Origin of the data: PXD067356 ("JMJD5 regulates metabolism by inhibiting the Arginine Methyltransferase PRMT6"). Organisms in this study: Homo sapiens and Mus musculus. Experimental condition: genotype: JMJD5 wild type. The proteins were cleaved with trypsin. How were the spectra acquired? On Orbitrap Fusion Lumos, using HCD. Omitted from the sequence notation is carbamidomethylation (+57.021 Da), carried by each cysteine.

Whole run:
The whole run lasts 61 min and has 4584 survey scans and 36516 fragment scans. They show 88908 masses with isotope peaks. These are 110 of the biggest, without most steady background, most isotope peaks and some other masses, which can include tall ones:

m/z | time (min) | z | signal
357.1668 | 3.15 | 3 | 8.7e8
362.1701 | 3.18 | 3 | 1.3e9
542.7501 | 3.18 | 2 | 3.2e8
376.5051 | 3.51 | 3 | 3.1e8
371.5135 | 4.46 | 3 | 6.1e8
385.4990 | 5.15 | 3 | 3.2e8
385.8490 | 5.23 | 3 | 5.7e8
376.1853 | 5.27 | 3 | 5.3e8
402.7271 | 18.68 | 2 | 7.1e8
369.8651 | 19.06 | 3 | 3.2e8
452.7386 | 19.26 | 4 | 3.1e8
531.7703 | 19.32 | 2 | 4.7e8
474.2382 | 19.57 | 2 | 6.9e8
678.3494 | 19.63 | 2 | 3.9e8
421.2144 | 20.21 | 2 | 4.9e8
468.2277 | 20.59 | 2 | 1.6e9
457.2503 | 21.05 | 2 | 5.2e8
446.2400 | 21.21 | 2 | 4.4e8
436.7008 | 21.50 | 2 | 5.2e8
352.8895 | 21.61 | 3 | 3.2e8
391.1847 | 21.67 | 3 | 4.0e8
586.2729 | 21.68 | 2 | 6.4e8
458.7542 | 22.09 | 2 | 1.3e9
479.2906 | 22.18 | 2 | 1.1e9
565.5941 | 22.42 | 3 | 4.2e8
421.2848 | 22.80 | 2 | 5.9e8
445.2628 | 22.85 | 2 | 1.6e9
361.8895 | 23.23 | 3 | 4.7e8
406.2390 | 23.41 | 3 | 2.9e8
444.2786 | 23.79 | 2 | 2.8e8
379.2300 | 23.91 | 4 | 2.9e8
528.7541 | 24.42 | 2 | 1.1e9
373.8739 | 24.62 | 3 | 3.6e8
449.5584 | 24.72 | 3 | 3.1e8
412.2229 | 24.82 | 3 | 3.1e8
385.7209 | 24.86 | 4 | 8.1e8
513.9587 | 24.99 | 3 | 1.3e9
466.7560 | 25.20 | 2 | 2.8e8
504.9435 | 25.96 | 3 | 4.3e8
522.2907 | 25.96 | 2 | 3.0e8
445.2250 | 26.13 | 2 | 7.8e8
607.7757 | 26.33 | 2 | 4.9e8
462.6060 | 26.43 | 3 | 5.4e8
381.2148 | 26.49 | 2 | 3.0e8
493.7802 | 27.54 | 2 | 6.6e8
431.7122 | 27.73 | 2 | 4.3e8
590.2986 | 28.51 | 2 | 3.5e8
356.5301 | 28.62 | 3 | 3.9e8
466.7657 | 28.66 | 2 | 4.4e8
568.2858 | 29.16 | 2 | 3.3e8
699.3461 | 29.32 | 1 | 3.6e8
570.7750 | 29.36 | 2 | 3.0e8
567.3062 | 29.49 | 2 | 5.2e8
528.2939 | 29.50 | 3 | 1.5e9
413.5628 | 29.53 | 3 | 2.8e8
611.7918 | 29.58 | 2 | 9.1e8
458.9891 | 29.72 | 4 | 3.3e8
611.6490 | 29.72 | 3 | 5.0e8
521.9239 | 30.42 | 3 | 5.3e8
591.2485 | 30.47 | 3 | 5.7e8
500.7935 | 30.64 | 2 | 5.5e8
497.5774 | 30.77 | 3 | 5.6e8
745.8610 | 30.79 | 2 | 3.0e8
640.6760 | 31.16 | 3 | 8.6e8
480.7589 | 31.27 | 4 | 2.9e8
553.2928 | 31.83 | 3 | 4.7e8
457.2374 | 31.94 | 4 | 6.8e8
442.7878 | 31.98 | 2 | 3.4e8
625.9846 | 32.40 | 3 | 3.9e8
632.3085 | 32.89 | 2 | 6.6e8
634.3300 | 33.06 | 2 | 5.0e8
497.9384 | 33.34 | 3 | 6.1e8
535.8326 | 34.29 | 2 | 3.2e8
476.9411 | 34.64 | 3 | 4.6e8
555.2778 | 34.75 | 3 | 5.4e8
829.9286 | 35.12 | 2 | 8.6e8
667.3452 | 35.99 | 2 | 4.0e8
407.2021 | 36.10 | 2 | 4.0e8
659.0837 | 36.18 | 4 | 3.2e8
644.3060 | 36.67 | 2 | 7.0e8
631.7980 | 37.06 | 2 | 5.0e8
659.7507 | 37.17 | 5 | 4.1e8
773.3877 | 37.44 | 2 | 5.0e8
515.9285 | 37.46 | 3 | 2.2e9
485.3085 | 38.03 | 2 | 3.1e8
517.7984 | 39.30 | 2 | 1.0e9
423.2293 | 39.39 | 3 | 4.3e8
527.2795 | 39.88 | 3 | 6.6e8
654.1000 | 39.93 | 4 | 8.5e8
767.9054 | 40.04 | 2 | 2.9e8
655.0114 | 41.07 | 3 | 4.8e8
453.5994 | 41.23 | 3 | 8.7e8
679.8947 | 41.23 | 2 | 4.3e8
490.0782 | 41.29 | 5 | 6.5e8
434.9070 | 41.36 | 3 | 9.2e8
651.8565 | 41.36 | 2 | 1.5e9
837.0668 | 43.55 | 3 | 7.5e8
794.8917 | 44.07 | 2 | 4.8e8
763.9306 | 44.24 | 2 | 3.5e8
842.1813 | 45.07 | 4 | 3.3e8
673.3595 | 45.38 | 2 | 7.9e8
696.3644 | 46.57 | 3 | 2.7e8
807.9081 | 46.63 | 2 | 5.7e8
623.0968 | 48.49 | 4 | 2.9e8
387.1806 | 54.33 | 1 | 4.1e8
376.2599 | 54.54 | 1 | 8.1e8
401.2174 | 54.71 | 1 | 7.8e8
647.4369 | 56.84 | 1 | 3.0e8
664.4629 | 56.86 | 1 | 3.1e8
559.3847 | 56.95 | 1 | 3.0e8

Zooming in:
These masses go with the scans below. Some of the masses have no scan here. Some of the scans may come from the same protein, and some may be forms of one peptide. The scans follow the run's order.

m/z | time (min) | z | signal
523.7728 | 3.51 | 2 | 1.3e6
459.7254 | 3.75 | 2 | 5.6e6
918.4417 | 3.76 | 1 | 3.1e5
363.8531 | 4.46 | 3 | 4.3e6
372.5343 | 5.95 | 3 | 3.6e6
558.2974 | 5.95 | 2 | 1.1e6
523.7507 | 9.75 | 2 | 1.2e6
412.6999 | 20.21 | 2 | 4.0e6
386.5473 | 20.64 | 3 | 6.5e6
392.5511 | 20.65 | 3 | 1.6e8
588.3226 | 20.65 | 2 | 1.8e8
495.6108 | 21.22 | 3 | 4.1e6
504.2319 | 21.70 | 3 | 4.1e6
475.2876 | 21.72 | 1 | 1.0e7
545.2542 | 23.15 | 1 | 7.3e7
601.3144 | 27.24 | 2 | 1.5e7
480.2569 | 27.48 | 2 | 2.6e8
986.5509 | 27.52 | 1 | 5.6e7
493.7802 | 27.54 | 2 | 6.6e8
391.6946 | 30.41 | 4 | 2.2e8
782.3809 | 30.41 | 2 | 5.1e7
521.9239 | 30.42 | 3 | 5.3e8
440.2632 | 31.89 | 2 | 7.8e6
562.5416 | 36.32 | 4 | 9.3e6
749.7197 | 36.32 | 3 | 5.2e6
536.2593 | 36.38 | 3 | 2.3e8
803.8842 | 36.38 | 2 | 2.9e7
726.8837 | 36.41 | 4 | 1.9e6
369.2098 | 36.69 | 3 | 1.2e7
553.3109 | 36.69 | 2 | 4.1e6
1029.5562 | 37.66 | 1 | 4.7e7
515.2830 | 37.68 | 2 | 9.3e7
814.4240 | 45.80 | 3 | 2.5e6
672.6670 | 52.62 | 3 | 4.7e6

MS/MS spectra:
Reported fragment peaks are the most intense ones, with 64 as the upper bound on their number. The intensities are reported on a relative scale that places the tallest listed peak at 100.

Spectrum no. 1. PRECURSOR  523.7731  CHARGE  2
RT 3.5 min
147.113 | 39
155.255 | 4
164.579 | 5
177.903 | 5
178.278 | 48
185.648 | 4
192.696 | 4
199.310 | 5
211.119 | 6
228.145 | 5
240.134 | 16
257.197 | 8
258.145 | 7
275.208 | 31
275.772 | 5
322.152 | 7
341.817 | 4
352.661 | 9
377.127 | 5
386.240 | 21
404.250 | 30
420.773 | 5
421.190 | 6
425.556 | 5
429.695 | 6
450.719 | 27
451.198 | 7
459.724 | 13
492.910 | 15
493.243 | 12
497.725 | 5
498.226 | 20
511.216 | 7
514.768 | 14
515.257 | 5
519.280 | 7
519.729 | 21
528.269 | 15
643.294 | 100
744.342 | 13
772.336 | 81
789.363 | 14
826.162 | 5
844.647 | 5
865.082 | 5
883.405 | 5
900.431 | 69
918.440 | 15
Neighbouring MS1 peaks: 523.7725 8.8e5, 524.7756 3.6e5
Interpreted peaks: 147.11: y1 +K, 275.21: y2 +K, 404.25: y3 +E, 519.28: y4 +D, 228.15: b2 +AR, 528.27: b4 +YH, 643.29: b5 +D, 322.15: b5²⁺, 772.34: b6 +E, 900.43: b7 +K, 450.72: b7²⁺, 257.20: y2-H2O, 386.24: y3-H2O, 211.12: b2-NH3, 883.41: b7-NH3, 744.34: a6, 514.77: precursor-H2O²⁺, 515.26: precursor-NH3²⁺, 240.13: int. EK-H2O, 258.15: int. EK
Candidates, best first:
- ARYHDEKK, probability 99%
Source protein: Pre-mRNA-processing factor 40 homolog A (PRPF40A, O75400)

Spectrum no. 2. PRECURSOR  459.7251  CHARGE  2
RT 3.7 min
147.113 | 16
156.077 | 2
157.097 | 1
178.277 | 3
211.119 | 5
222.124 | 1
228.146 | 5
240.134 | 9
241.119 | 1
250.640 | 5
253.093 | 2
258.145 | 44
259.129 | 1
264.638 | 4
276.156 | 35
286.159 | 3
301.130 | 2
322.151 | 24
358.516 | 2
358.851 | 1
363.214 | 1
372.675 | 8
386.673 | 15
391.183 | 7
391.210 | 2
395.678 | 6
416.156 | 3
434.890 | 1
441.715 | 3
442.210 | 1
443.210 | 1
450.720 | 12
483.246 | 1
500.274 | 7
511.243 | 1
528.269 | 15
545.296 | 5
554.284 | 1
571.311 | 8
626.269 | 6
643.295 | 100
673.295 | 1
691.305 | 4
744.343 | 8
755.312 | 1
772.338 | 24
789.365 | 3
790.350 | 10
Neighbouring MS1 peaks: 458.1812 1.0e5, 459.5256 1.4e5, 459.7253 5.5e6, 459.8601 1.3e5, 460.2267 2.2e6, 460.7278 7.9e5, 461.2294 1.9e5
Against scan 1, the neutral mass is about 128.10 Da lighter. The peaks in common include that scan's b2, b4, b5, b5²⁺, b6 and y1. Moved by the same mass, divided by the ion's charge: that scan's b7²⁺ to 386.67 (b6²⁺ here), y3 to 276.16 (y2 here), y4 to 391.18 (y3 here).
Interpreted peaks: 147.11: y1 +K, 276.16: y2 +E, 391.18: y3 +D, 691.31: y5 +YH, 228.15: b2 +AR, 391.21: b3 +Y, 528.27: b4 +H, 264.64: b4²⁺, 643.30: b5 +D, 322.15: b5²⁺, 772.34: b6 +E, 386.67: b6²⁺, 258.15: y2-H2O, 259.13: y2-NH3, 673.30: y5-H2O, 211.12: b2-NH3, 511.24: b4-NH3, 626.27: b5-NH3, 755.31: b6-NH3, 363.21: a3, 500.27: a4, 744.34: a6, 450.72: precursor-H2O²⁺, 253.09: int. HD, 301.13: int. YH, 416.16: int. YHD
Candidates, best first:
- ARYHDEK, probability 98%
Source protein: Pre-mRNA-processing factor 40 homolog A (PRPF40A, O75400)

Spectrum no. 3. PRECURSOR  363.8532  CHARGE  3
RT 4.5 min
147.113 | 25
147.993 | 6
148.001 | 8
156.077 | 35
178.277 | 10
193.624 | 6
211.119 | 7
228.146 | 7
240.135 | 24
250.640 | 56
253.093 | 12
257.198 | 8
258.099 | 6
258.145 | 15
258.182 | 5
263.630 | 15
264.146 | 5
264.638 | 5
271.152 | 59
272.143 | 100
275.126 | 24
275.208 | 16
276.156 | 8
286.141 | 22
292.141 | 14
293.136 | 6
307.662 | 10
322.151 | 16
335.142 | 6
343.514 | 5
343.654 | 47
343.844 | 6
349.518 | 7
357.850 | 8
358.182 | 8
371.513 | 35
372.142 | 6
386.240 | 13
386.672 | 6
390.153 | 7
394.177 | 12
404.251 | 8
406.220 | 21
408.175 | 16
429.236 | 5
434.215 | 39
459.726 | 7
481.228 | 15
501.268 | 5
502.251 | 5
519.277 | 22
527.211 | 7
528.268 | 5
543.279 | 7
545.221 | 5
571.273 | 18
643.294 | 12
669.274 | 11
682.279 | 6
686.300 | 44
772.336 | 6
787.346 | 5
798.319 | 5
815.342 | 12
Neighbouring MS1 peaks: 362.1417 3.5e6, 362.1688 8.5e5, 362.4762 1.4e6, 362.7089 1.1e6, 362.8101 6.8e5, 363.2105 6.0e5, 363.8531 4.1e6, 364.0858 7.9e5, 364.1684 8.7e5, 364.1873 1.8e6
Compared with scan 1, the neutral mass is about 43.01 Da heavier. The peaks in common include that scan's y1, y2, y3 and y4. Shifted by that mass, divided by the ion's charge: that scan's b2 to 271.15, b4 to 571.27, b5 to 686.30, b5²⁺ to 343.65, b6 to 815.34.
Interpreted peaks: 147.11: y1 +K, 275.21: y2 +K, 404.25: y3 +E, 519.28: y4 +D, 271.15: b2 +[+43.0058]-AR, 434.22: b3 +Y, 571.27: b4 +H, 286.14: b4²⁺, 686.30: b5 +D, 343.65: b5²⁺, 815.34: b6 +E, 408.18: b6²⁺, 257.20: y2-H2O, 258.18: y2-NH3, 386.24: y3-H2O, 193.62: y3-H2O²⁺, 501.27: y4-H2O, 502.25: y4-NH3, 669.27: b5-NH3, 335.14: b5-NH3²⁺, 798.32: b6-NH3, 406.22: a3, 543.28: a4, 787.35: a6, 357.85: precursor-H2O³⁺, 240.14: int. EK-H2O, 253.09: int. HD, 258.15: int. EK, 358.18: precursor-H2O³⁺+i
Candidates, best first:
- [+43.0058]-ARYHDEKK, probability 90%
Source protein: Pre-mRNA-processing factor 40 homolog A (PRPF40A, O75400)

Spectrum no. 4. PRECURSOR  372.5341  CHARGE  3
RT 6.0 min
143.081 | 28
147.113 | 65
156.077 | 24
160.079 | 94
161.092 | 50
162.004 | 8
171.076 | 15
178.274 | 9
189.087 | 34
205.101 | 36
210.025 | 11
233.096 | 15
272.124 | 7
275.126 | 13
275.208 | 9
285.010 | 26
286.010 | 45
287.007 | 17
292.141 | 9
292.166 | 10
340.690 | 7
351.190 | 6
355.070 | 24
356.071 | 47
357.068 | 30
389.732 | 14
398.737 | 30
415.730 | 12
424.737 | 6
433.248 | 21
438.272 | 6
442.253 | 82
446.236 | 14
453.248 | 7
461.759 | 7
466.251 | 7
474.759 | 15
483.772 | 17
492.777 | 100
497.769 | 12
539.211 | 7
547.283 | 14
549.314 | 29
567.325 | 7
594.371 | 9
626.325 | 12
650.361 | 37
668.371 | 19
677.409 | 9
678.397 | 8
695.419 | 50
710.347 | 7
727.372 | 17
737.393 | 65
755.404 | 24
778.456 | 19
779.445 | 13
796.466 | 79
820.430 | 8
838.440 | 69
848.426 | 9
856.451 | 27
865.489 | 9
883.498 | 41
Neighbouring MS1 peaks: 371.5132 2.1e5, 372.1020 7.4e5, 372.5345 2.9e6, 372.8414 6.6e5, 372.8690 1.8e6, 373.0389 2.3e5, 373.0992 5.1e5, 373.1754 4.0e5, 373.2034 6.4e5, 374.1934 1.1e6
Interpreted peaks: 147.11: y1 +K, 275.21: y2 +K, 438.27: y3 +Y, 594.37: y4 +R, 695.42: y5 +T, 796.47: y6 +T, 398.74: y6²⁺, 883.50: y7 +S, 442.25: y7²⁺, 492.78: y8²⁺ +T, 233.10: b2 +MT, 677.41: y5-H2O, 678.40: y5-NH3, 778.46: y6-H2O, 779.45: y6-NH3, 389.73: y6-H2O²⁺, 865.49: y7-H2O, 433.25: y7-H2O²⁺, 483.77: y8-H2O²⁺, 205.10: a2, 161.09: int. TS-CO, 171.08: int. TS-H2O, 189.09: int. TS, 292.17: int. YK, 446.24: int. STTR, 549.31: int. TRYK
Candidates, best first:
- MTSTTRYKK, probability 99%
Source protein: Pre-mRNA-processing factor 40 homolog A (PRPF40A, O75400)

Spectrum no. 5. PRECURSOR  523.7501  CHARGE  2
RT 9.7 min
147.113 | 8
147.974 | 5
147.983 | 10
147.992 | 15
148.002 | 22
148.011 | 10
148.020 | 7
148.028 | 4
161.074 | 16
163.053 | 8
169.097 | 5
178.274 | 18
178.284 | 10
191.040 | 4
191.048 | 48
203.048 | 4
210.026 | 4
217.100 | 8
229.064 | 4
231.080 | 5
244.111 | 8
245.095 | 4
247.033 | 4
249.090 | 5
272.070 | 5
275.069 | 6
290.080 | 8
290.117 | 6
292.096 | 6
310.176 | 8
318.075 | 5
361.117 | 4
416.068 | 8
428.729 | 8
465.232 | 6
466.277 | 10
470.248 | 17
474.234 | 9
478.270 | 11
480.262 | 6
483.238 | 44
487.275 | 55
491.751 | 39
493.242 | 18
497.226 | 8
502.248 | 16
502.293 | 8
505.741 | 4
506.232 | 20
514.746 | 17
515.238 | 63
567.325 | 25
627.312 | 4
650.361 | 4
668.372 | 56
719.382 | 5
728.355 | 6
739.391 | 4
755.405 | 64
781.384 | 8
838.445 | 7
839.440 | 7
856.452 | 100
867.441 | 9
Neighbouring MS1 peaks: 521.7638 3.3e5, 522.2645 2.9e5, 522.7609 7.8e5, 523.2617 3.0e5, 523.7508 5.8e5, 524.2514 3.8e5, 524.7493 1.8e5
Interpreted peaks: 147.11: y1 +K, 310.18: y2 +Y, 466.28: y3 +R, 567.33: y4 +T, 668.37: y5 +T, 755.41: y6 +S, 856.45: y7 +T, 428.73: y7²⁺, 191.05: b1 +[+43.0058]-M[+15.9949], 292.10: b2 +T, 650.36: y5-H2O, 838.45: y7-H2O, 361.12: b3-H2O, 163.05: a1, 491.75: precursor-CH4SO²⁺, 514.75: precursor-H2O²⁺, 515.24: precursor-NH3²⁺
Candidates, best first:
- [+43.0058]-M[+15.9949]TSTTRYK, probability 90%
Source protein: Pre-mRNA-processing factor 40 homolog A (PRPF40A, O75400)

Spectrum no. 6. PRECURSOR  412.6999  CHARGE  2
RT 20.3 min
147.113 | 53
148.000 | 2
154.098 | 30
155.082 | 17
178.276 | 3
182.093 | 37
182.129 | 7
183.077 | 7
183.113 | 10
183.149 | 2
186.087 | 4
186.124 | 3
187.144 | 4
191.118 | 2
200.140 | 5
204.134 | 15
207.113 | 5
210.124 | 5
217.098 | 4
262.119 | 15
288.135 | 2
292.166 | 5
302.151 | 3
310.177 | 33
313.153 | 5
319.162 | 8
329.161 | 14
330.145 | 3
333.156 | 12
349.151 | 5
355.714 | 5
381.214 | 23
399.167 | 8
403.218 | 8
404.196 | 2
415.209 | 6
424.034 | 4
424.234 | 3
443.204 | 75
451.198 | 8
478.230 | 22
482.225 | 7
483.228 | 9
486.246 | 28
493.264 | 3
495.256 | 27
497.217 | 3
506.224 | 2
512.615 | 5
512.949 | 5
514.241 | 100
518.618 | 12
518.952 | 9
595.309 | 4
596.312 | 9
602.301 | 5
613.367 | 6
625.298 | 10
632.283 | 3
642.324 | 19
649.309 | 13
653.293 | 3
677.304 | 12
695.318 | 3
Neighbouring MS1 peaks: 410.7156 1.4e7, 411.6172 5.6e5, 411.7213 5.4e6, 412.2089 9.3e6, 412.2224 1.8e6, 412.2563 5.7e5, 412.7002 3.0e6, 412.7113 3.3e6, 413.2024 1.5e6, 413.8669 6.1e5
Interpreted peaks: 147.11: y1 +K, 310.18: y2 +Y, 381.21: y3 +A, 495.26: y4 +N, 642.32: y5 +F, 183.08: b2 +[-17.0265]-QA, 330.15: b3 +F, 292.17: y2-H2O, 478.23: y4-NH3, 625.30: y5-NH3, 313.15: y5-NH3²⁺, 497.22: b5-H2O, 155.08: a2, 302.15: a3, 333.16: int. AFN, 349.15: int. NAY, 404.20: int. AFNA
Candidates, best first:
- [-17.0265]-QAFNAYK, probability 99%
Source protein: Pre-mRNA-processing factor 40 homolog A (PRPF40A, O75400) (or a close relative)

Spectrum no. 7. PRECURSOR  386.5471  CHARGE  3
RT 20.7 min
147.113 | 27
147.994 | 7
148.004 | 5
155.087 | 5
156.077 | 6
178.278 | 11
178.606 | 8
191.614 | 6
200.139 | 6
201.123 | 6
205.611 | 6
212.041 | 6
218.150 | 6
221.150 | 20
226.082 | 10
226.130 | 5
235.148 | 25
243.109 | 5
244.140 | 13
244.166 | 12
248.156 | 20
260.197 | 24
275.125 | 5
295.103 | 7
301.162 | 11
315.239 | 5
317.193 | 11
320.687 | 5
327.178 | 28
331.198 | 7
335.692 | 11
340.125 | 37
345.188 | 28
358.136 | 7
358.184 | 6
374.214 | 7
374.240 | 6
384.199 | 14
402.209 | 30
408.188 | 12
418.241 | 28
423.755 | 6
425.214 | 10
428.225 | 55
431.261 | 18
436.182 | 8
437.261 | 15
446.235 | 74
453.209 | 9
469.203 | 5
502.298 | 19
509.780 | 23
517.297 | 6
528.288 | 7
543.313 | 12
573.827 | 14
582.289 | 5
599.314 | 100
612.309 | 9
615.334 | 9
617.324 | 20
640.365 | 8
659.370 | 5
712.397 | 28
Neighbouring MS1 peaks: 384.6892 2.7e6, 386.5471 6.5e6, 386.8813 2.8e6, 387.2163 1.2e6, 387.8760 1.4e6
Interpreted peaks: 147.11: y1 +K, 260.20: y2 +I, 374.24: y3 +N, 431.26: y4 +G, 502.30: y5 +A, 599.31: y6 +D[-18.0106], 712.40: y7 +L, 244.14: b2 +RS, 345.19: b3 +T, 446.24: b4 +T, 582.29: y6-NH3, 226.13: b2-H2O, 327.18: b3-H2O, 428.23: b4-H2O, 317.19: a3, 418.24: a4, 226.08: int. D[-18.0106]AG, 243.11: int. AGN, 340.13: int. D[-18.0106]AGN
Candidates, best first:
- RSTTLD[-18.0106]AGNIK, probability 85%
Source protein: Pre-mRNA-processing factor 40 homolog A (PRPF40A, O75400)

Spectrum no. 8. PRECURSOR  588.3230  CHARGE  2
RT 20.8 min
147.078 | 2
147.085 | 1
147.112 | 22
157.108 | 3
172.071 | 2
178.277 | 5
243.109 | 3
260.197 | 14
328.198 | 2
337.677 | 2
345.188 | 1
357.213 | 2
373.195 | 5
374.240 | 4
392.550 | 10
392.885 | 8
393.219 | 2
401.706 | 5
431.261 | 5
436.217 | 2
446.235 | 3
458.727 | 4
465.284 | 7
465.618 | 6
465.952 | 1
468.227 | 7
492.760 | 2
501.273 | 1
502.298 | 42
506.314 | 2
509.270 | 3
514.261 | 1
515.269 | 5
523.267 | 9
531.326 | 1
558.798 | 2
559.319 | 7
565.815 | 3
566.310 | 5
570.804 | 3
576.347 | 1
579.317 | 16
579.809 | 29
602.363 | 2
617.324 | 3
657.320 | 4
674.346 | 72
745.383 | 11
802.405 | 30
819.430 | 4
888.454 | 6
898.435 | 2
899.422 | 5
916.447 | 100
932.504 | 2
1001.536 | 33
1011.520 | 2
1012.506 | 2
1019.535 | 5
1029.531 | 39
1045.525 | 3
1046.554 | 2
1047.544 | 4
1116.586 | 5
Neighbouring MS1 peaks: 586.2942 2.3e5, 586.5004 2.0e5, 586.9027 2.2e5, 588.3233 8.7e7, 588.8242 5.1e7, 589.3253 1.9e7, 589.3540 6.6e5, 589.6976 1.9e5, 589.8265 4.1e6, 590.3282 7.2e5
Against scan 7, the neutral mass is about 18.01 Da heavier. Shared peaks include that scan's b3, b4, y1, y2, y3, y4 and y5. Shifted by that mass: that scan's y6 to 617.32.
Interpreted peaks: 147.11: y1 +K, 260.20: y2 +I, 374.24: y3 +N, 431.26: y4 +G, 502.30: y5 +A, 617.32: y6 +D, 932.50: y9 +TTL, 1019.54: y10 +S, 345.19: b3 +RST, 446.24: b4 +T, 559.32: b5 +L, 674.35: b6 +D, 337.68: b6²⁺, 745.38: b7 +A, 373.20: b7²⁺, 802.41: b8 +G, 401.71: b8²⁺, 916.45: b9 +N, 458.73: b9²⁺, 1029.53: b10 +I, 515.27: b10²⁺, 357.21: y3-NH3, 657.32: b6-NH3, 898.44: b9-H2O, 899.42: b9-NH3, 1011.52: b10-H2O, 1012.51: b10-NH3, 531.33: a5, 888.45: a9, 1001.54: a10, 579.32: precursor-H2O²⁺, 579.81: precursor-NH3²⁺, 172.07: int. GN, 243.11: int. AGN
Candidates, best first:
- RSTTLDAGNIK, probability 99%
Source protein: Pre-mRNA-processing factor 40 homolog A (PRPF40A, O75400)

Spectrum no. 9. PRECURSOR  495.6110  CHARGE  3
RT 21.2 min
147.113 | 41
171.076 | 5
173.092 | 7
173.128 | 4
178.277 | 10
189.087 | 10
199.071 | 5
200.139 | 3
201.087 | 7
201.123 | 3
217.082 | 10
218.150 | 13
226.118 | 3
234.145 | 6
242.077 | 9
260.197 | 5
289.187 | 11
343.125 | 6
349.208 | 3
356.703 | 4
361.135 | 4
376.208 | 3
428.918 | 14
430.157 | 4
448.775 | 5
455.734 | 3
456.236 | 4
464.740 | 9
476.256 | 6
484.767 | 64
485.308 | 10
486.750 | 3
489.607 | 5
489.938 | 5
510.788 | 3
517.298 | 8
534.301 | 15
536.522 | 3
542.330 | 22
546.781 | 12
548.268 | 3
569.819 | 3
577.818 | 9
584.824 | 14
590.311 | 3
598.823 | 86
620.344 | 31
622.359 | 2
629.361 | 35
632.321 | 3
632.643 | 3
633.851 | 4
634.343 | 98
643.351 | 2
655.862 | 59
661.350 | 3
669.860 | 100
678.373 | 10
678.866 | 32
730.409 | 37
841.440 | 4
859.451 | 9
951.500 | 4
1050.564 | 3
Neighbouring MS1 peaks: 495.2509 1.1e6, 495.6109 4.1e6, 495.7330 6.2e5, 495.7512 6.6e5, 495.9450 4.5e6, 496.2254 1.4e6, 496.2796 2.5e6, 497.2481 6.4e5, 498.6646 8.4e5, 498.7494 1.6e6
Interpreted peaks: 147.11: y1 +K, 218.15: y2 +A, 289.19: y3 +A, 517.30: y5 +VE, 632.32: y6 +D, 428.92: y12³⁺, 201.09: b2 +AE, 349.21: b6²⁺, 484.77: b9²⁺ +GVD, 534.30: b10²⁺ +V, 598.82: b11²⁺ +E, 634.34: b12²⁺ +A, 669.86: b13²⁺ +A, 200.14: y2-H2O, 201.12: y2-NH3, 577.82: y11-NH3²⁺, 951.50: b9-NH3, 476.26: b9-NH3²⁺, 1050.56: b10-NH3, 590.31: b11-NH3²⁺, 661.35: b13-NH3²⁺, 173.09: a2, 489.61: precursor-H2O³⁺, 489.94: precursor-NH3³⁺
Candidates, best first:
- AEIARRGVDVEAAK, probability 99%
Source protein: Protein phosphatase 1 regulatory subunit 12C (PPP1R12C, Q9BZL4)

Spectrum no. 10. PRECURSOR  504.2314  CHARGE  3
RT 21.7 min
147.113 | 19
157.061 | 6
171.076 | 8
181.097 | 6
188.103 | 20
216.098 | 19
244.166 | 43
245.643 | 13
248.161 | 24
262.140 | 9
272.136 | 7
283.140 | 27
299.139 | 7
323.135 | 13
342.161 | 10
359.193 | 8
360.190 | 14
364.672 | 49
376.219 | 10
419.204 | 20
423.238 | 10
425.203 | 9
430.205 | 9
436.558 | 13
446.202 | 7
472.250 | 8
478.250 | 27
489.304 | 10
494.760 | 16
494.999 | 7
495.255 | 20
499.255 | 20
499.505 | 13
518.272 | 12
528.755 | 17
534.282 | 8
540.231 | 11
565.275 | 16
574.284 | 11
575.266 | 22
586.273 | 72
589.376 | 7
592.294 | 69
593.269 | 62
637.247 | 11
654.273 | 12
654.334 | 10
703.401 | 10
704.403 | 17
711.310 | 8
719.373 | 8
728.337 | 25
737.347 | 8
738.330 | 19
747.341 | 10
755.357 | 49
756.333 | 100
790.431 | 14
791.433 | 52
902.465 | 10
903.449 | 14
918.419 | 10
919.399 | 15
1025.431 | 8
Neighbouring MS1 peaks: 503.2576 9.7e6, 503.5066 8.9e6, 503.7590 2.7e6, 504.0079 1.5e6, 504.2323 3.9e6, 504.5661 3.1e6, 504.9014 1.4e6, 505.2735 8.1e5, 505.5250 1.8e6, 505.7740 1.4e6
Interpreted peaks: 147.11: y1 +K, 248.16: y2 +T, 478.25: y4 +TE, 592.29: y5 +N, 755.36: y6 +Y, 918.42: y7 +Y, 430.21: b4, 593.27: b5 +Y, 756.33: b6 +Y, 919.40: b7 +Y, 359.19: y3-H2O, 574.28: y5-H2O, 737.35: y6-H2O, 565.28: a5, 728.34: a6
Candidates, best first:
- DGRTYYYNTETK, probability 99%
Source protein: Pre-mRNA-processing factor 40 homolog A (PRPF40A, O75400)

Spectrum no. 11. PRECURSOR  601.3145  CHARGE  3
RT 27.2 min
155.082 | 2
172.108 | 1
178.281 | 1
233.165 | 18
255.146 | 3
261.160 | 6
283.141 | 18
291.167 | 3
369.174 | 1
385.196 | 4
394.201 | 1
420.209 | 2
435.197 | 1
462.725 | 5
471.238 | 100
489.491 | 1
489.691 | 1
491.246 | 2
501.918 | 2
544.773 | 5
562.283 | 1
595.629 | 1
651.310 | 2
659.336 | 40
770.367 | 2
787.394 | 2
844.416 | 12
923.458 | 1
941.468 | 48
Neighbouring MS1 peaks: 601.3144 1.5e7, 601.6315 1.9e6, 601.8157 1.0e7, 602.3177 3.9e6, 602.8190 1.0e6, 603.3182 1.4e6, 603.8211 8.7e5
Interpreted peaks: none
Candidates, best first: no peptide assigned
A peptide near this m/z would explain some peaks: LFPGQPAAESGK (2+), giving 261.16: b2, 291.17: y3, 420.21: y4, 491.25: y5, 562.28: y6, 659.34: y7, 787.39: y8, 844.42: y9, 941.47: y10

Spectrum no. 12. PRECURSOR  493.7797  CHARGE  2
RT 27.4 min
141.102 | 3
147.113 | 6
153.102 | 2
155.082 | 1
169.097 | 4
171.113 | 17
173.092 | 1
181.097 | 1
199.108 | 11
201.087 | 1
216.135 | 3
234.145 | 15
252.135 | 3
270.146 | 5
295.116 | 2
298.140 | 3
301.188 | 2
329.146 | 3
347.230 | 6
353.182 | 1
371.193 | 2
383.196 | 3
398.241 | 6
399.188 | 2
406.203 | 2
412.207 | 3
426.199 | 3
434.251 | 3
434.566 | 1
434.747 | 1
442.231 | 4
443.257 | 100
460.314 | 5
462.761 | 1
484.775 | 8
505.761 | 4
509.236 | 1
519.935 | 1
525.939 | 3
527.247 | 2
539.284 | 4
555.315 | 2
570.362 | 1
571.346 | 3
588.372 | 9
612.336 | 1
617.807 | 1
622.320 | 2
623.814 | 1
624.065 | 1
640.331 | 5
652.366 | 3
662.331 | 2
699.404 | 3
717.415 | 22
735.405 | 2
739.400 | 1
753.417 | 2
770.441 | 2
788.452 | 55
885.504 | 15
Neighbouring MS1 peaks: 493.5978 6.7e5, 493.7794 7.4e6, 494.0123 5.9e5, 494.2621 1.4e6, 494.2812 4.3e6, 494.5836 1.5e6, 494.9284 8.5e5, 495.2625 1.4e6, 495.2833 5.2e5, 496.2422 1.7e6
Interpreted peaks: 147.11: y1 +K, 234.15: y2 +S, 347.23: y3 +L, 460.31: y4 +L, 588.37: y5 +Q, 717.42: y6 +E, 788.45: y7 +A, 885.50: y8 +P, 443.26: y8²⁺, 199.11: b2 +TP, 270.15: b3 +A, 399.19: b4 +E, 527.25: b5 +Q, 640.33: b6 +L, 753.42: b7 +L, 216.14: y2-H2O, 570.36: y5-H2O, 571.35: y5-NH3, 699.40: y6-H2O, 770.44: y7-H2O, 434.25: y8-H2O²⁺, 434.75: y8-NH3²⁺, 181.10: b2-H2O, 252.14: b3-H2O, 509.24: b5-H2O, 622.32: b6-H2O, 735.41: b7-H2O, 171.11: a2, 371.19: a4, 612.34: a6, 484.78: precursor-H2O²⁺, 141.10: int. PA-CO, 169.10: int. PA, 173.09: int. AE-CO, 201.09: int. AE, 298.14: int. PAE, 329.15: int. AEQ, 426.20: int. PAEQ, 442.23: int. AEQL, 539.28: int. PAEQL, 652.37: int. PAEQLL
Candidates, best first:
- TPAEQLLSK, probability 99%
Source protein: Pre-mRNA-processing factor 40 homolog A (PRPF40A, O75400)

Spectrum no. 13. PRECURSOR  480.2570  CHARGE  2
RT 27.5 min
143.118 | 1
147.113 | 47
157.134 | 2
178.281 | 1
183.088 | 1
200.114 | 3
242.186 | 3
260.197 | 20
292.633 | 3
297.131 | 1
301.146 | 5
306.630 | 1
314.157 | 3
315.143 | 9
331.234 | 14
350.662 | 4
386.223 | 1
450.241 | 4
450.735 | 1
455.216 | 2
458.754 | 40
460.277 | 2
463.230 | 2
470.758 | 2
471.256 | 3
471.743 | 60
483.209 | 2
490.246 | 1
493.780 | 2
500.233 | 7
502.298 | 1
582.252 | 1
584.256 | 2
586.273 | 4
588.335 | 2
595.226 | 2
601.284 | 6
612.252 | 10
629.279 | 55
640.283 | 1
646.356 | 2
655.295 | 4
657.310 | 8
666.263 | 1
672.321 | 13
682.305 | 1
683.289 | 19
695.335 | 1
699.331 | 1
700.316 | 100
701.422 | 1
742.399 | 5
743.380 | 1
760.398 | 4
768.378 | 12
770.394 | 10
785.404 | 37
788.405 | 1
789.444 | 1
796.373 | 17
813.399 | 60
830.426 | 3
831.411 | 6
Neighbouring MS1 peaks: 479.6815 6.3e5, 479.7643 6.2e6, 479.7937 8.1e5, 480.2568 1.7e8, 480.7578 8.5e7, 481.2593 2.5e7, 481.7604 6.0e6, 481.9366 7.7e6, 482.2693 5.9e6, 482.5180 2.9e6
Interpreted peaks: 147.11: y1 +K, 260.20: y2 +L, 331.23: y3 +A, 460.28: y4 +E, 646.36: y5 +W, 760.40: y6 +N, 200.11: b1 +[+43.0058]-R, 314.16: b2 +N, 500.23: b3 +W, 629.28: b4 +E, 315.14: b4²⁺, 700.32: b5 +A, 350.66: b5²⁺, 813.40: b6 +L, 242.19: y2-H2O, 743.38: y6-NH3, 297.13: b2-NH3, 483.21: b3-NH3, 612.25: b4-NH3, 306.63: b4-NH3²⁺, 682.31: b5-H2O, 683.29: b5-NH3, 796.37: b6-NH3, 601.28: a4, 672.32: a5, 785.40: a6, 471.26: precursor-H2O²⁺, 471.74: precursor-NH3²⁺
Candidates, best first:
- [+43.0058]-RNWEALK, probability 90%
Source protein: Pre-mRNA-processing factor 40 homolog A (PRPF40A, O75400)

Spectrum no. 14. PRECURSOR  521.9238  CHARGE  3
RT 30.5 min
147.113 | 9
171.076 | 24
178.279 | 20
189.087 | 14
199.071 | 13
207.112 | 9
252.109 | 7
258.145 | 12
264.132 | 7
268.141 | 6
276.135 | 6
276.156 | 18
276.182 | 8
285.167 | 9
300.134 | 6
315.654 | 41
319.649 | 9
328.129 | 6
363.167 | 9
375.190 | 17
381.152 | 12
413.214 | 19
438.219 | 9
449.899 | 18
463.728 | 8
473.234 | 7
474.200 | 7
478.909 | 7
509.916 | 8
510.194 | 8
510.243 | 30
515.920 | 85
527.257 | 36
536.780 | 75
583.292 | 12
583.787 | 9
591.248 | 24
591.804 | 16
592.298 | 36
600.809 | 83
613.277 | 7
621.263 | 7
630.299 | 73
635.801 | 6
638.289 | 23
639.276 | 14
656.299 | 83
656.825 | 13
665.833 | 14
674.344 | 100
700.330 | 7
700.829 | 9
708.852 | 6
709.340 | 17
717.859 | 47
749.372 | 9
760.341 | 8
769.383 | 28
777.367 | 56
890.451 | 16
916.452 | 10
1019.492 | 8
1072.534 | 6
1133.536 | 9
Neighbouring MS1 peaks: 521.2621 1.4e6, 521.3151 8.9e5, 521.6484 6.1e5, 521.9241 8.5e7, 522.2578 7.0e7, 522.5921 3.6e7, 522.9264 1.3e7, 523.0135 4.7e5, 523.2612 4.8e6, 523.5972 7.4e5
Interpreted peaks: 147.11: y1 +K, 276.16: y2 +E, 413.21: y3 +H, 207.11: y3²⁺, 527.26: y4 +N, 264.13: y4²⁺, 656.30: y5 +E, 769.38: y6 +L, 916.45: y7 +F, 536.78: y8²⁺ +R, 600.81: y9²⁺ +Q, 674.34: y10²⁺ +F, 449.90: y10³⁺, 717.86: y11²⁺ +S, 478.91: y11³⁺, 258.15: y2-H2O, 638.29: y5-H2O, 639.28: y5-NH3, 319.65: y5-H2O²⁺, 591.80: y9-H2O²⁺, 592.30: y9-NH3²⁺, 665.83: y10-NH3²⁺, 708.85: y11-H2O²⁺, 199.07: b2-H2O, 474.20: b4-H2O, 630.30: b5-H2O, 315.65: b5-H2O²⁺, 777.37: b6-H2O, 890.45: b7-H2O, 1019.49: b8-H2O, 1133.54: b9-H2O, 635.80: b10-H2O²⁺, 700.33: b11-H2O²⁺, 189.09: a2, 515.92: precursor-H2O³⁺, 252.11: int. NH, 276.14: int. FQ, 285.17: int. QR, 363.17: int. SFQ, 381.15: int. ENH, 510.19: int. ENHE, 700.83: b11-H2O²⁺+i
Candidates, best first:
- ESFQRFLENHEK, probability 99%
Source protein: Pre-mRNA-processing factor 40 homolog A (PRPF40A, O75400)

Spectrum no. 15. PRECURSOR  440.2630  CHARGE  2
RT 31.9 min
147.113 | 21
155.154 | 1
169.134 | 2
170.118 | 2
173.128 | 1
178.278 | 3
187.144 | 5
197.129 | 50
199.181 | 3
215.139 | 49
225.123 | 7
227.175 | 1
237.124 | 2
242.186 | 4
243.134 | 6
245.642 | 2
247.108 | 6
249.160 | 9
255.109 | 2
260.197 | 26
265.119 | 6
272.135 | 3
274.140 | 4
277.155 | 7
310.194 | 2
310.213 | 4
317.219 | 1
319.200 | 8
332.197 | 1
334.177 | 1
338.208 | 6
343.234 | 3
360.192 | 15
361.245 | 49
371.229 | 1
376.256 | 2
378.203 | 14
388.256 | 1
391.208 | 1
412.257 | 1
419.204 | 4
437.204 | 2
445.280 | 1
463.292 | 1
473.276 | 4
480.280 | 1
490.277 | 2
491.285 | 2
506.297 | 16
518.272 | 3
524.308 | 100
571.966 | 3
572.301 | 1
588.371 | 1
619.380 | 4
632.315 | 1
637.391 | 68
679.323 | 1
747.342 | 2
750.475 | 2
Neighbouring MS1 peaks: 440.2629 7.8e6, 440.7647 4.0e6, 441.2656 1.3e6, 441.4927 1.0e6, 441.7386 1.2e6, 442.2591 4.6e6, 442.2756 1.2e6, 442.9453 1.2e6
Interpreted peaks: 147.11: y1 +K, 260.20: y2 +L, 361.25: y3 +T, 524.31: y4 +Y, 637.39: y5 +I, 319.20: y5²⁺, 750.48: y6 +I, 243.13: b2 +EI, 242.19: y2-H2O, 343.23: y3-H2O, 506.30: y4-H2O, 619.38: y5-H2O, 310.19: y5-H2O²⁺, 225.12: b2-H2O, 338.21: b3-H2O, 215.14: a2, 199.18: int. II-CO, 227.18: int. II, 237.12: int. YT-CO, 247.11: int. YT-H2O, 249.16: int. IY-CO, 265.12: int. YT, 277.16: int. IY, 360.19: int. IYT-H2O, 378.20: int. IYT, 491.29: int. IIYT
Candidates, best first:
- EIIYTLK, probability 99%
Source protein: Gamma-tubulin complex component 2 (TUBGCP2, Q9BSJ2) (or a close relative)

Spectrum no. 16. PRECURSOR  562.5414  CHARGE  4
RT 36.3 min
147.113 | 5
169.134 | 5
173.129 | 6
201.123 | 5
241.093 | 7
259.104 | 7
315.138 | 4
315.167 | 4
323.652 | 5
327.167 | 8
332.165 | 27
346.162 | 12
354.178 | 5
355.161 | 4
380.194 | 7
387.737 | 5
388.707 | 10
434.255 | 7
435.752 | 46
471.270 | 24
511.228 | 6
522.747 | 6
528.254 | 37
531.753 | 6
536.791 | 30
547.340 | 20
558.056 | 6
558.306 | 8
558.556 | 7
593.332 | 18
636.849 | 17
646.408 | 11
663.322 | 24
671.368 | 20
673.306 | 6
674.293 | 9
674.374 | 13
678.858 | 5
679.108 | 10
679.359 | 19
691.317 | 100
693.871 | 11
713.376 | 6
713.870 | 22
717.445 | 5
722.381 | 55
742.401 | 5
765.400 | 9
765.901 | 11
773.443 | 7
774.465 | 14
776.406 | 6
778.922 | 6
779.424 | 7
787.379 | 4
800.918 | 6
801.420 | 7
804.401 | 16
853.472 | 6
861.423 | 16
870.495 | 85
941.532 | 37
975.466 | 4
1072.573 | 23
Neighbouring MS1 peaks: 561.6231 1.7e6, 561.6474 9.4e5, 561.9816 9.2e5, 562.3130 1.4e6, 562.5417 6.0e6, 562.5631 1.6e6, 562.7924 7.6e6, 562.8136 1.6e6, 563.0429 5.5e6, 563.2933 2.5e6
Interpreted peaks: 147.11: y1 +K, 674.37: y5, 773.44: y6 +V, 870.50: y7 +P, 435.75: y7²⁺, 941.53: y8 +A, 471.27: y8²⁺, 1072.57: y9 +M, 536.79: y9²⁺, 593.33: y10²⁺ +L, 636.85: y11²⁺ +S, 693.87: y12²⁺ +N, 722.38: y13²⁺ +G, 778.92: y14²⁺ +L, 528.25: b4, 691.32: b5 +Y, 346.16: b5²⁺, 804.40: b6 +L, 861.42: b7 +G, 975.47: b8 +N, 531.75: b9²⁺ +S, 853.47: y7-NH3, 713.38: y13-H2O²⁺, 713.87: y13-NH3²⁺, 511.23: b4-NH3, 673.31: b5-H2O, 674.29: b5-NH3, 522.75: b9-H2O²⁺, 663.32: a5, 776.41: a6, 173.13: int. SL-CO, 201.12: int. SL, 241.09: int. GNS-H2O, 259.10: int. GNS, 315.17: int. NSL, 332.17: int. SLM, 779.42: y14²⁺+i
Candidates, best first:
- QRENYLGNSLMAPVGRWQK, probability 99%
Source protein: Multiple myeloma tumor-associated protein 2 (MMTAG2, Q9BU76)

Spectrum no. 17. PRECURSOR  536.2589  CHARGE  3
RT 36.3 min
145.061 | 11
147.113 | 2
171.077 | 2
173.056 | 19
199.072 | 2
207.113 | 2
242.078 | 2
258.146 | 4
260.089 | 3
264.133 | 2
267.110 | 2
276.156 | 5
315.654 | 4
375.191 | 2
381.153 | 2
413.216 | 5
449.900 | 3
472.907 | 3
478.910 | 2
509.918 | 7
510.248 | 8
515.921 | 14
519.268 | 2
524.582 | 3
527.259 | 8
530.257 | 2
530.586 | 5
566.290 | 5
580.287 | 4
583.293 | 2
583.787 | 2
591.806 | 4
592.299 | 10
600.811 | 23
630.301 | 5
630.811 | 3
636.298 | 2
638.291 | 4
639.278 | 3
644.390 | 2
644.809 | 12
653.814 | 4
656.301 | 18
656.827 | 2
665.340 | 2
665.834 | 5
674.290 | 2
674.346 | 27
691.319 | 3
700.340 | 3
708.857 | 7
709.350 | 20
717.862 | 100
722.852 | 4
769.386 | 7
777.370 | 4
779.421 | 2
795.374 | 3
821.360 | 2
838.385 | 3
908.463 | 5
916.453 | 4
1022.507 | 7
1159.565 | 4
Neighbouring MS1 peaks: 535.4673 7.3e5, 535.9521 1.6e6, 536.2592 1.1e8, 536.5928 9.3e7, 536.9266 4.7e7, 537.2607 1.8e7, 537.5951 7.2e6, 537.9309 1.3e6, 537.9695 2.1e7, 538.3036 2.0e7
Compared with scan 14, this peptide measures about 43.01 Da heavier. The peaks in common include scan 14's y5, y6, y7, y9²⁺, y10²⁺, y10³⁺, y11²⁺ and y11³⁺.
Interpreted peaks: 147.11: y1 +K, 276.16: y2 +E, 413.22: y3 +H, 207.11: y3²⁺, 527.26: y4 +N, 264.13: y4²⁺, 656.30: y5 +E, 769.39: y6 +L, 916.45: y7 +F, 600.81: y9²⁺ +QR, 674.35: y10²⁺ +F, 449.90: y10³⁺, 717.86: y11²⁺ +S, 478.91: y11³⁺, 173.06: b1 +[+43.0058]-E, 260.09: b2 +S, 691.32: b5 +FQR, 838.39: b6 +F, 258.15: y2-H2O, 638.29: y5-H2O, 639.28: y5-NH3, 591.81: y9-H2O²⁺, 592.30: y9-NH3²⁺, 665.34: y10-H2O²⁺, 665.83: y10-NH3²⁺, 708.86: y11-H2O²⁺, 709.35: y11-NH3²⁺, 242.08: b2-H2O, 674.29: b5-NH3, 821.36: b6-NH3, 145.06: a1, 530.26: precursor-H2O³⁺, 530.59: precursor-NH3³⁺, 267.11: int. HE, 381.15: int. ENH, 519.27: int. SFQR
Candidates, best first:
- [+43.0058]-ESFQRFLENHEK, probability 90%
Source protein: Pre-mRNA-processing factor 40 homolog A (PRPF40A, O75400)

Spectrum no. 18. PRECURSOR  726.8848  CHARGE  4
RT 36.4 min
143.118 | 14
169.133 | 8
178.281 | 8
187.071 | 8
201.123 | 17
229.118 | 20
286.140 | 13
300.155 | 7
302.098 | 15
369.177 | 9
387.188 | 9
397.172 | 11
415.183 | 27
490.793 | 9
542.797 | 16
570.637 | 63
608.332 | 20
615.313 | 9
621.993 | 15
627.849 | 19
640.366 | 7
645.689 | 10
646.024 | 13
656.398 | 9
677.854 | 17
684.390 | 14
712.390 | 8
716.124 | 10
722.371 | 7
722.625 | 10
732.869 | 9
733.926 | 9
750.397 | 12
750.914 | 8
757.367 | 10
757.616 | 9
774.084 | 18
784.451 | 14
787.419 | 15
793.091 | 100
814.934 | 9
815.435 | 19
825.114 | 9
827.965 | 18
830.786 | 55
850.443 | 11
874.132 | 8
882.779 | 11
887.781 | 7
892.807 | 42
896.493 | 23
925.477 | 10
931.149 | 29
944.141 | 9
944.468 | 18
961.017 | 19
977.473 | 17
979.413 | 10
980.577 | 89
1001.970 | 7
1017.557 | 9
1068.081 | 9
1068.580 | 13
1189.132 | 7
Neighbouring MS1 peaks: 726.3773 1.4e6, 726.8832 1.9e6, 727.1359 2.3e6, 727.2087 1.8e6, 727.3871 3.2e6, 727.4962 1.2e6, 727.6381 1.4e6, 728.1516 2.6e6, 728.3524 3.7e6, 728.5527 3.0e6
Interpreted peaks: 542.80: y10²⁺, 627.85: y12²⁺ +GL, 684.39: y13²⁺ +L, 733.93: y14²⁺ +V, 784.45: y15²⁺ +T, 827.97: y16²⁺ +S, 896.49: y17²⁺ +H, 961.02: y18²⁺ +E, 1017.56: y19²⁺ +L, 1068.08: y20²⁺ +T, 712.39: y20³⁺, 774.08: y22³⁺ +GQ, 1189.13: y23²⁺ +G, 793.09: y23³⁺, 830.79: y24³⁺ +L, 892.81: y26³⁺ +GE, 931.15: y27³⁺ +D, 229.12: b2 +LD, 286.14: b3 +G, 415.18: b4 +E, 397.17: b4-H2O, 201.12: a2, 387.19: a4, 722.63: precursor-NH3⁴⁺, 187.07: int. GE, 300.16: int. GEL, 302.10: int. DGE, 1068.58: y20²⁺+i
Candidates, best first:
- LDGELGGQTLEHSTVLGLPAGAEERARK, probability 99%
Source protein: Gamma-tubulin complex component 2 (TUBGCP2, Q9BSJ2)

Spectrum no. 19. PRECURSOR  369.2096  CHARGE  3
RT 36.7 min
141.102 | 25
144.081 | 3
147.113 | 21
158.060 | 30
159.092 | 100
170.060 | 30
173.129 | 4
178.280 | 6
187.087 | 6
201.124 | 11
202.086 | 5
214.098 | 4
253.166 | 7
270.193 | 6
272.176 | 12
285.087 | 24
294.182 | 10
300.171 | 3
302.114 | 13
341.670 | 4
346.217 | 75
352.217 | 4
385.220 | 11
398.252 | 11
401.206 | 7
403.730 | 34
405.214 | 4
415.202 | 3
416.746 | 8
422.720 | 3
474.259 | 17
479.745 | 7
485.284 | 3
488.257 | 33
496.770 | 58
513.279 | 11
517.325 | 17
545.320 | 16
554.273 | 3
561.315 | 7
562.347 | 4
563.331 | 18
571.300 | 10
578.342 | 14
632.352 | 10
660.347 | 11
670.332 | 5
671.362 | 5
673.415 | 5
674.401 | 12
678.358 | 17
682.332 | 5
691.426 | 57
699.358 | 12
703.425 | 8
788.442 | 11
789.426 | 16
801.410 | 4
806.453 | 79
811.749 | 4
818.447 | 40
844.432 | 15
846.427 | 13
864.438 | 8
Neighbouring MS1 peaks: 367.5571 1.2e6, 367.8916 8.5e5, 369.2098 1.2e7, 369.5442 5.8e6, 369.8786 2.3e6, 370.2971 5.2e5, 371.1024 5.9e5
Interpreted peaks: 147.11: y1 +K, 294.18: y2 +F, 578.34: y4 +RQ, 691.43: y5 +L, 346.22: y5²⁺, 806.45: y6 +D, 403.73: y6²⁺, 496.77: y7²⁺ +W, 300.17: b2 +IW, 415.20: b3 +D, 405.21: y3-NH3, 561.32: y4-NH3, 674.40: y5-NH3, 788.44: y6-H2O, 789.43: y6-NH3, 488.26: y7-NH3²⁺, 272.18: a2, 270.19: int. LR, 302.11: int. WD, 385.22: int. DLR, 398.25: int. LRQ, 513.28: int. DLRQ, 545.32: int. LRQF, 571.30: int. WDLR, 159.09: Imm-W
Candidates, best first:
- IWDLRQFK, probability 99%
Source protein: Glutamate-rich WD repeat-containing protein 1 (GRWD1, Q9BQ67)

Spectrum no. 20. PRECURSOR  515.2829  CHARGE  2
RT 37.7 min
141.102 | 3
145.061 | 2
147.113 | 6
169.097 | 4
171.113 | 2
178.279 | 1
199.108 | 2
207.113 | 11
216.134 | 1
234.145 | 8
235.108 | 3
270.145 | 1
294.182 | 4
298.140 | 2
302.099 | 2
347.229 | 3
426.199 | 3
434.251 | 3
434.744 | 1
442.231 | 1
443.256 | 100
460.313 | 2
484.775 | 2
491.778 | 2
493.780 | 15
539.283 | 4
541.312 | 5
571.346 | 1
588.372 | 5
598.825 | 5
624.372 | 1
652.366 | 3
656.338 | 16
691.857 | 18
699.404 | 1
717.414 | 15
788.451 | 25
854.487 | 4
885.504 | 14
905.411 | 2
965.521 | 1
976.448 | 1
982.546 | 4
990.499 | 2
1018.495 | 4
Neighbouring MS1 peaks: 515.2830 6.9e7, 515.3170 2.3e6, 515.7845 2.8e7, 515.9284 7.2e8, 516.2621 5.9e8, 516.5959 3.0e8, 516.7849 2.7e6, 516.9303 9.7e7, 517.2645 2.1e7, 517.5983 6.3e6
Compared with scan 12, this peptide measures about 43.01 Da heavier. Shared peaks include that scan's y2, y3, y4, y5, y6, y7, y8 and y8²⁺.
Interpreted peaks: 147.11: y1 +K, 234.15: y2 +S, 347.23: y3 +L, 460.31: y4 +L, 588.37: y5 +Q, 717.41: y6 +E, 788.45: y7 +A, 885.50: y8 +P, 443.26: y8²⁺, 145.06: b1 +[+43.0058]-T, 216.13: y2-H2O, 571.35: y5-NH3, 699.40: y6-H2O, 434.25: y8-H2O²⁺, 434.74: y8-NH3²⁺, 141.10: int. PA-CO, 169.10: int. PA, 298.14: int. PAE, 426.20: int. PAEQ, 442.23: int. AEQL, 539.28: int. PAEQL, 652.37: int. PAEQLL
Candidates, best first:
- [+43.0058]-TPAEQLLSK, probability 90%
Source protein: Pre-mRNA-processing factor 40 homolog A (PRPF40A, O75400)

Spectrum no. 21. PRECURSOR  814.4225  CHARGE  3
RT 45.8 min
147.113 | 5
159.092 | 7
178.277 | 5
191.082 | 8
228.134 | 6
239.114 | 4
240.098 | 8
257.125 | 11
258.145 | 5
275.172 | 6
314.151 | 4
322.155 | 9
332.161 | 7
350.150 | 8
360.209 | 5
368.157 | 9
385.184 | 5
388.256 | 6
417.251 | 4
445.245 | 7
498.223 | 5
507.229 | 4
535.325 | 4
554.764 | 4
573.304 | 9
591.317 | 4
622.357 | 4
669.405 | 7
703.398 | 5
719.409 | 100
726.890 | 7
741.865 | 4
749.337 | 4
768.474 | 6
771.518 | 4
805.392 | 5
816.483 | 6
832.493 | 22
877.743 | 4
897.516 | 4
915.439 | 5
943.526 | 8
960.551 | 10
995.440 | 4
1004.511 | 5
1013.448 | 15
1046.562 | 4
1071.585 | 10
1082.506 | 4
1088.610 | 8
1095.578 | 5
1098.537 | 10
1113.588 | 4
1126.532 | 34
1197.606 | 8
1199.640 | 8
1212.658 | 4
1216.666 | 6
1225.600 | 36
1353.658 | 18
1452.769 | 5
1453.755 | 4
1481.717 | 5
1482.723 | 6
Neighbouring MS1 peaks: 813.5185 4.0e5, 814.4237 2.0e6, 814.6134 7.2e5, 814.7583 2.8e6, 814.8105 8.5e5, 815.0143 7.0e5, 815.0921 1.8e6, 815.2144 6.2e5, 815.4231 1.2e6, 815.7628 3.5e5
Interpreted peaks: 147.11: y1 +K, 275.17: y2 +Q, 388.26: y3 +L, 535.33: y4 +F, 622.36: y5 +S, 719.41: y6 +P, 360.21: y6²⁺, 832.49: y7 +I, 960.55: y8 +Q, 1088.61: y9 +Q, 1216.67: y10 +Q, 1046.56: y17²⁺, 350.15: b2 +YW, 749.34: b5 +DQR, 1013.45: b7 +YT, 507.23: b7²⁺, 1126.53: b8 +I, 1225.60: b9 +V, 1353.66: b10 +Q, 1481.72: b11 +Q, 805.39: b12²⁺ +Q, 258.15: y2-NH3, 943.53: y8-NH3, 1071.59: y9-NH3, 1199.64: y10-NH3, 995.44: b7-H2O, 498.22: b7-H2O²⁺, 554.76: b8-H2O²⁺, 322.16: a2, 1098.54: a8, 1197.61: a9, 228.13: int. VQ, 257.13: int. QQ, 314.15: int. PSF-H2O, 332.16: int. PSF, 385.18: int. QQQ, 445.25: int. IPSF, 573.30: int. PSFLQ, 159.09: Imm-W, 1482.72: b11+i
Candidates, best first:
- YWDQRYTIVQQQIPSFLQK, probability 99%
Source protein: Gamma-tubulin complex component 2 (TUBGCP2, Q9BSJ2)

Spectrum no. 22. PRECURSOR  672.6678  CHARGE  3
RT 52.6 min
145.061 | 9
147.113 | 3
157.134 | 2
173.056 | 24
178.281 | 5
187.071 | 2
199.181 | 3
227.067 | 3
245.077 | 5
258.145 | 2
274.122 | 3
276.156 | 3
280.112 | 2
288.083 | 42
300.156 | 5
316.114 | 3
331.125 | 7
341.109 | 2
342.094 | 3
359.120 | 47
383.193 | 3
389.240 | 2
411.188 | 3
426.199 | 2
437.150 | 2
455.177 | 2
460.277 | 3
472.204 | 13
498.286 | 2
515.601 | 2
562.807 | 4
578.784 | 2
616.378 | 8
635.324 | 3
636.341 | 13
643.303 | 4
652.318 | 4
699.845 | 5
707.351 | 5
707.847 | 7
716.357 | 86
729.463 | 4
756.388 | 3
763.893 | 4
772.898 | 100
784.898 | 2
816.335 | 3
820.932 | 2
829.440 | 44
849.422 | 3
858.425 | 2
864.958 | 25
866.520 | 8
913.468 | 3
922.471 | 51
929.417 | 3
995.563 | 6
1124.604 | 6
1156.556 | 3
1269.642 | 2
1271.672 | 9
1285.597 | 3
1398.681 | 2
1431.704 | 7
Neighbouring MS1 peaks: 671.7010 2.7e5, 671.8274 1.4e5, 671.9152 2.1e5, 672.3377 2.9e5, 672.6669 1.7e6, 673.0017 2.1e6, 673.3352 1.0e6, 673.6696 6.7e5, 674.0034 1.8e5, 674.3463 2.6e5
Interpreted peaks: 147.11: y1 +K, 276.16: y2 +E, 389.24: y3 +L, 460.28: y4 +A, 616.38: y5 +R, 729.46: y6 +I, 866.52: y7 +H, 995.56: y8 +E, 498.29: y8²⁺, 1124.60: y9 +E, 562.81: y9²⁺, 1271.67: y10 +F, 636.34: y10²⁺, 1431.70: y11 +C, 716.36: y11²⁺, 772.90: y12²⁺ +I, 829.44: y13²⁺ +L, 864.96: y14²⁺ +A, 922.47: y15²⁺ +D, 173.06: b1 +[+43.0058]-E, 288.08: b2 +D, 359.12: b3 +A, 472.20: b4 +L, 258.15: y2-H2O, 707.35: y11-H2O²⁺, 707.85: y11-NH3²⁺, 763.89: y12-H2O²⁺, 820.93: y13-NH3²⁺, 913.47: y15-H2O²⁺, 341.11: b3-H2O, 145.06: a1, 331.13: a3, 187.07: int. DA, 274.12: int. IC, 300.16: int. DAL, 437.15: int. CFE
Candidates, best first:
- [+43.0058]-EDALICFEEHIRALEK, probability 90%
Source protein: Pre-mRNA-processing factor 40 homolog A (PRPF40A, O75400)

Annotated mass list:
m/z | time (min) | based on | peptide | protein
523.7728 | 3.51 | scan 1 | ARYHDEKK | PRPF40A
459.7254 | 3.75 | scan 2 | ARYHDEK | PRPF40A
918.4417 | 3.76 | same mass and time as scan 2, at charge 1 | ARYHDEK | PRPF40A
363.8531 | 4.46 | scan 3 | [+43.0058]-ARYHDEKK | PRPF40A
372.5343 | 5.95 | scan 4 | MTSTTRYKK | PRPF40A
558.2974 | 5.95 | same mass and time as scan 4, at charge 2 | MTSTTRYKK | PRPF40A
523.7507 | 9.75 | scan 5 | [+43.0058]-M[+15.9949]TSTTRYK | PRPF40A
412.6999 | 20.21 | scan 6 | [-17.0265]-QAFNAYK | PRPF40A (or a close relative)
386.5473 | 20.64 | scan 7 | RSTTLD[-18.0106]AGNIK | PRPF40A
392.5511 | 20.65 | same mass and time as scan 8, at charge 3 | RSTTLDAGNIK | PRPF40A
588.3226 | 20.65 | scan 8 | RSTTLDAGNIK | PRPF40A
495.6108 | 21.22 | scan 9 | AEIARRGVDVEAAK | PPP1R12C
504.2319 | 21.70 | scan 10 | DGRTYYYNTETK | PRPF40A
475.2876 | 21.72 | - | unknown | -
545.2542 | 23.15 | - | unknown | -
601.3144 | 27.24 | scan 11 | unknown | -
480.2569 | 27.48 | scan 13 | [+43.0058]-RNWEALK | PRPF40A
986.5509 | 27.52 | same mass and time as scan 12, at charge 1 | TPAEQLLSK | PRPF40A
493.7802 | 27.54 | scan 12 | TPAEQLLSK | PRPF40A
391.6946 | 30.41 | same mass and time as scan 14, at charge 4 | ESFQRFLENHEK | PRPF40A
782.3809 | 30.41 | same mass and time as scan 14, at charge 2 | ESFQRFLENHEK | PRPF40A
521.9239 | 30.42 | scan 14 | ESFQRFLENHEK | PRPF40A
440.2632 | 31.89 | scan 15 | EIIYTLK | TUBGCP2 (or a close relative)
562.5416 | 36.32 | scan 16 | QRENYLGNSLMAPVGRWQK | MMTAG2
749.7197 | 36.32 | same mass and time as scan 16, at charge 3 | QRENYLGNSLMAPVGRWQK | MMTAG2
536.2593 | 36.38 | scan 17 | [+43.0058]-ESFQRFLENHEK | PRPF40A
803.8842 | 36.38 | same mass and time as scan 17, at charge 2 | [+43.0058]-ESFQRFLENHEK | PRPF40A
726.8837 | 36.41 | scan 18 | LDGELGGQTLEHSTVLGLPAGAEERARK | TUBGCP2
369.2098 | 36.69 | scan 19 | IWDLRQFK | GRWD1
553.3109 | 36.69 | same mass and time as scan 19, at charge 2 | IWDLRQFK | GRWD1
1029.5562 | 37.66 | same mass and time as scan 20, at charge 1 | [+43.0058]-TPAEQLLSK | PRPF40A
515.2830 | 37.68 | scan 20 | [+43.0058]-TPAEQLLSK | PRPF40A
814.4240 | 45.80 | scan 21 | YWDQRYTIVQQQIPSFLQK | TUBGCP2
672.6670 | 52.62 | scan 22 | [+43.0058]-EDALICFEEHIRALEK | PRPF40A

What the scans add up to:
- Scans 1, 2, 3, 4, 5, 6, 7, 8, 10, 12, 13, 14, 17, 20 and 22: 11 peptides of Pre-mRNA-processing factor 40 homolog A (PRPF40A, O75400). These scans cover residues 153-164, 176-184, 439-445, 465-485, 529-535, 575-590, 670-677 and 708-718 of its 957 residues. 1 of the peptides could also come from a close relative.
- Scans 15, 18 and 21: 3 peptides of Gamma-tubulin complex component 2 (TUBGCP2, Q9BSJ2). These scans cover residues 427-445, 474-480 and 771-798 of its 902 residues. 1 of the peptides could also come from a close relative.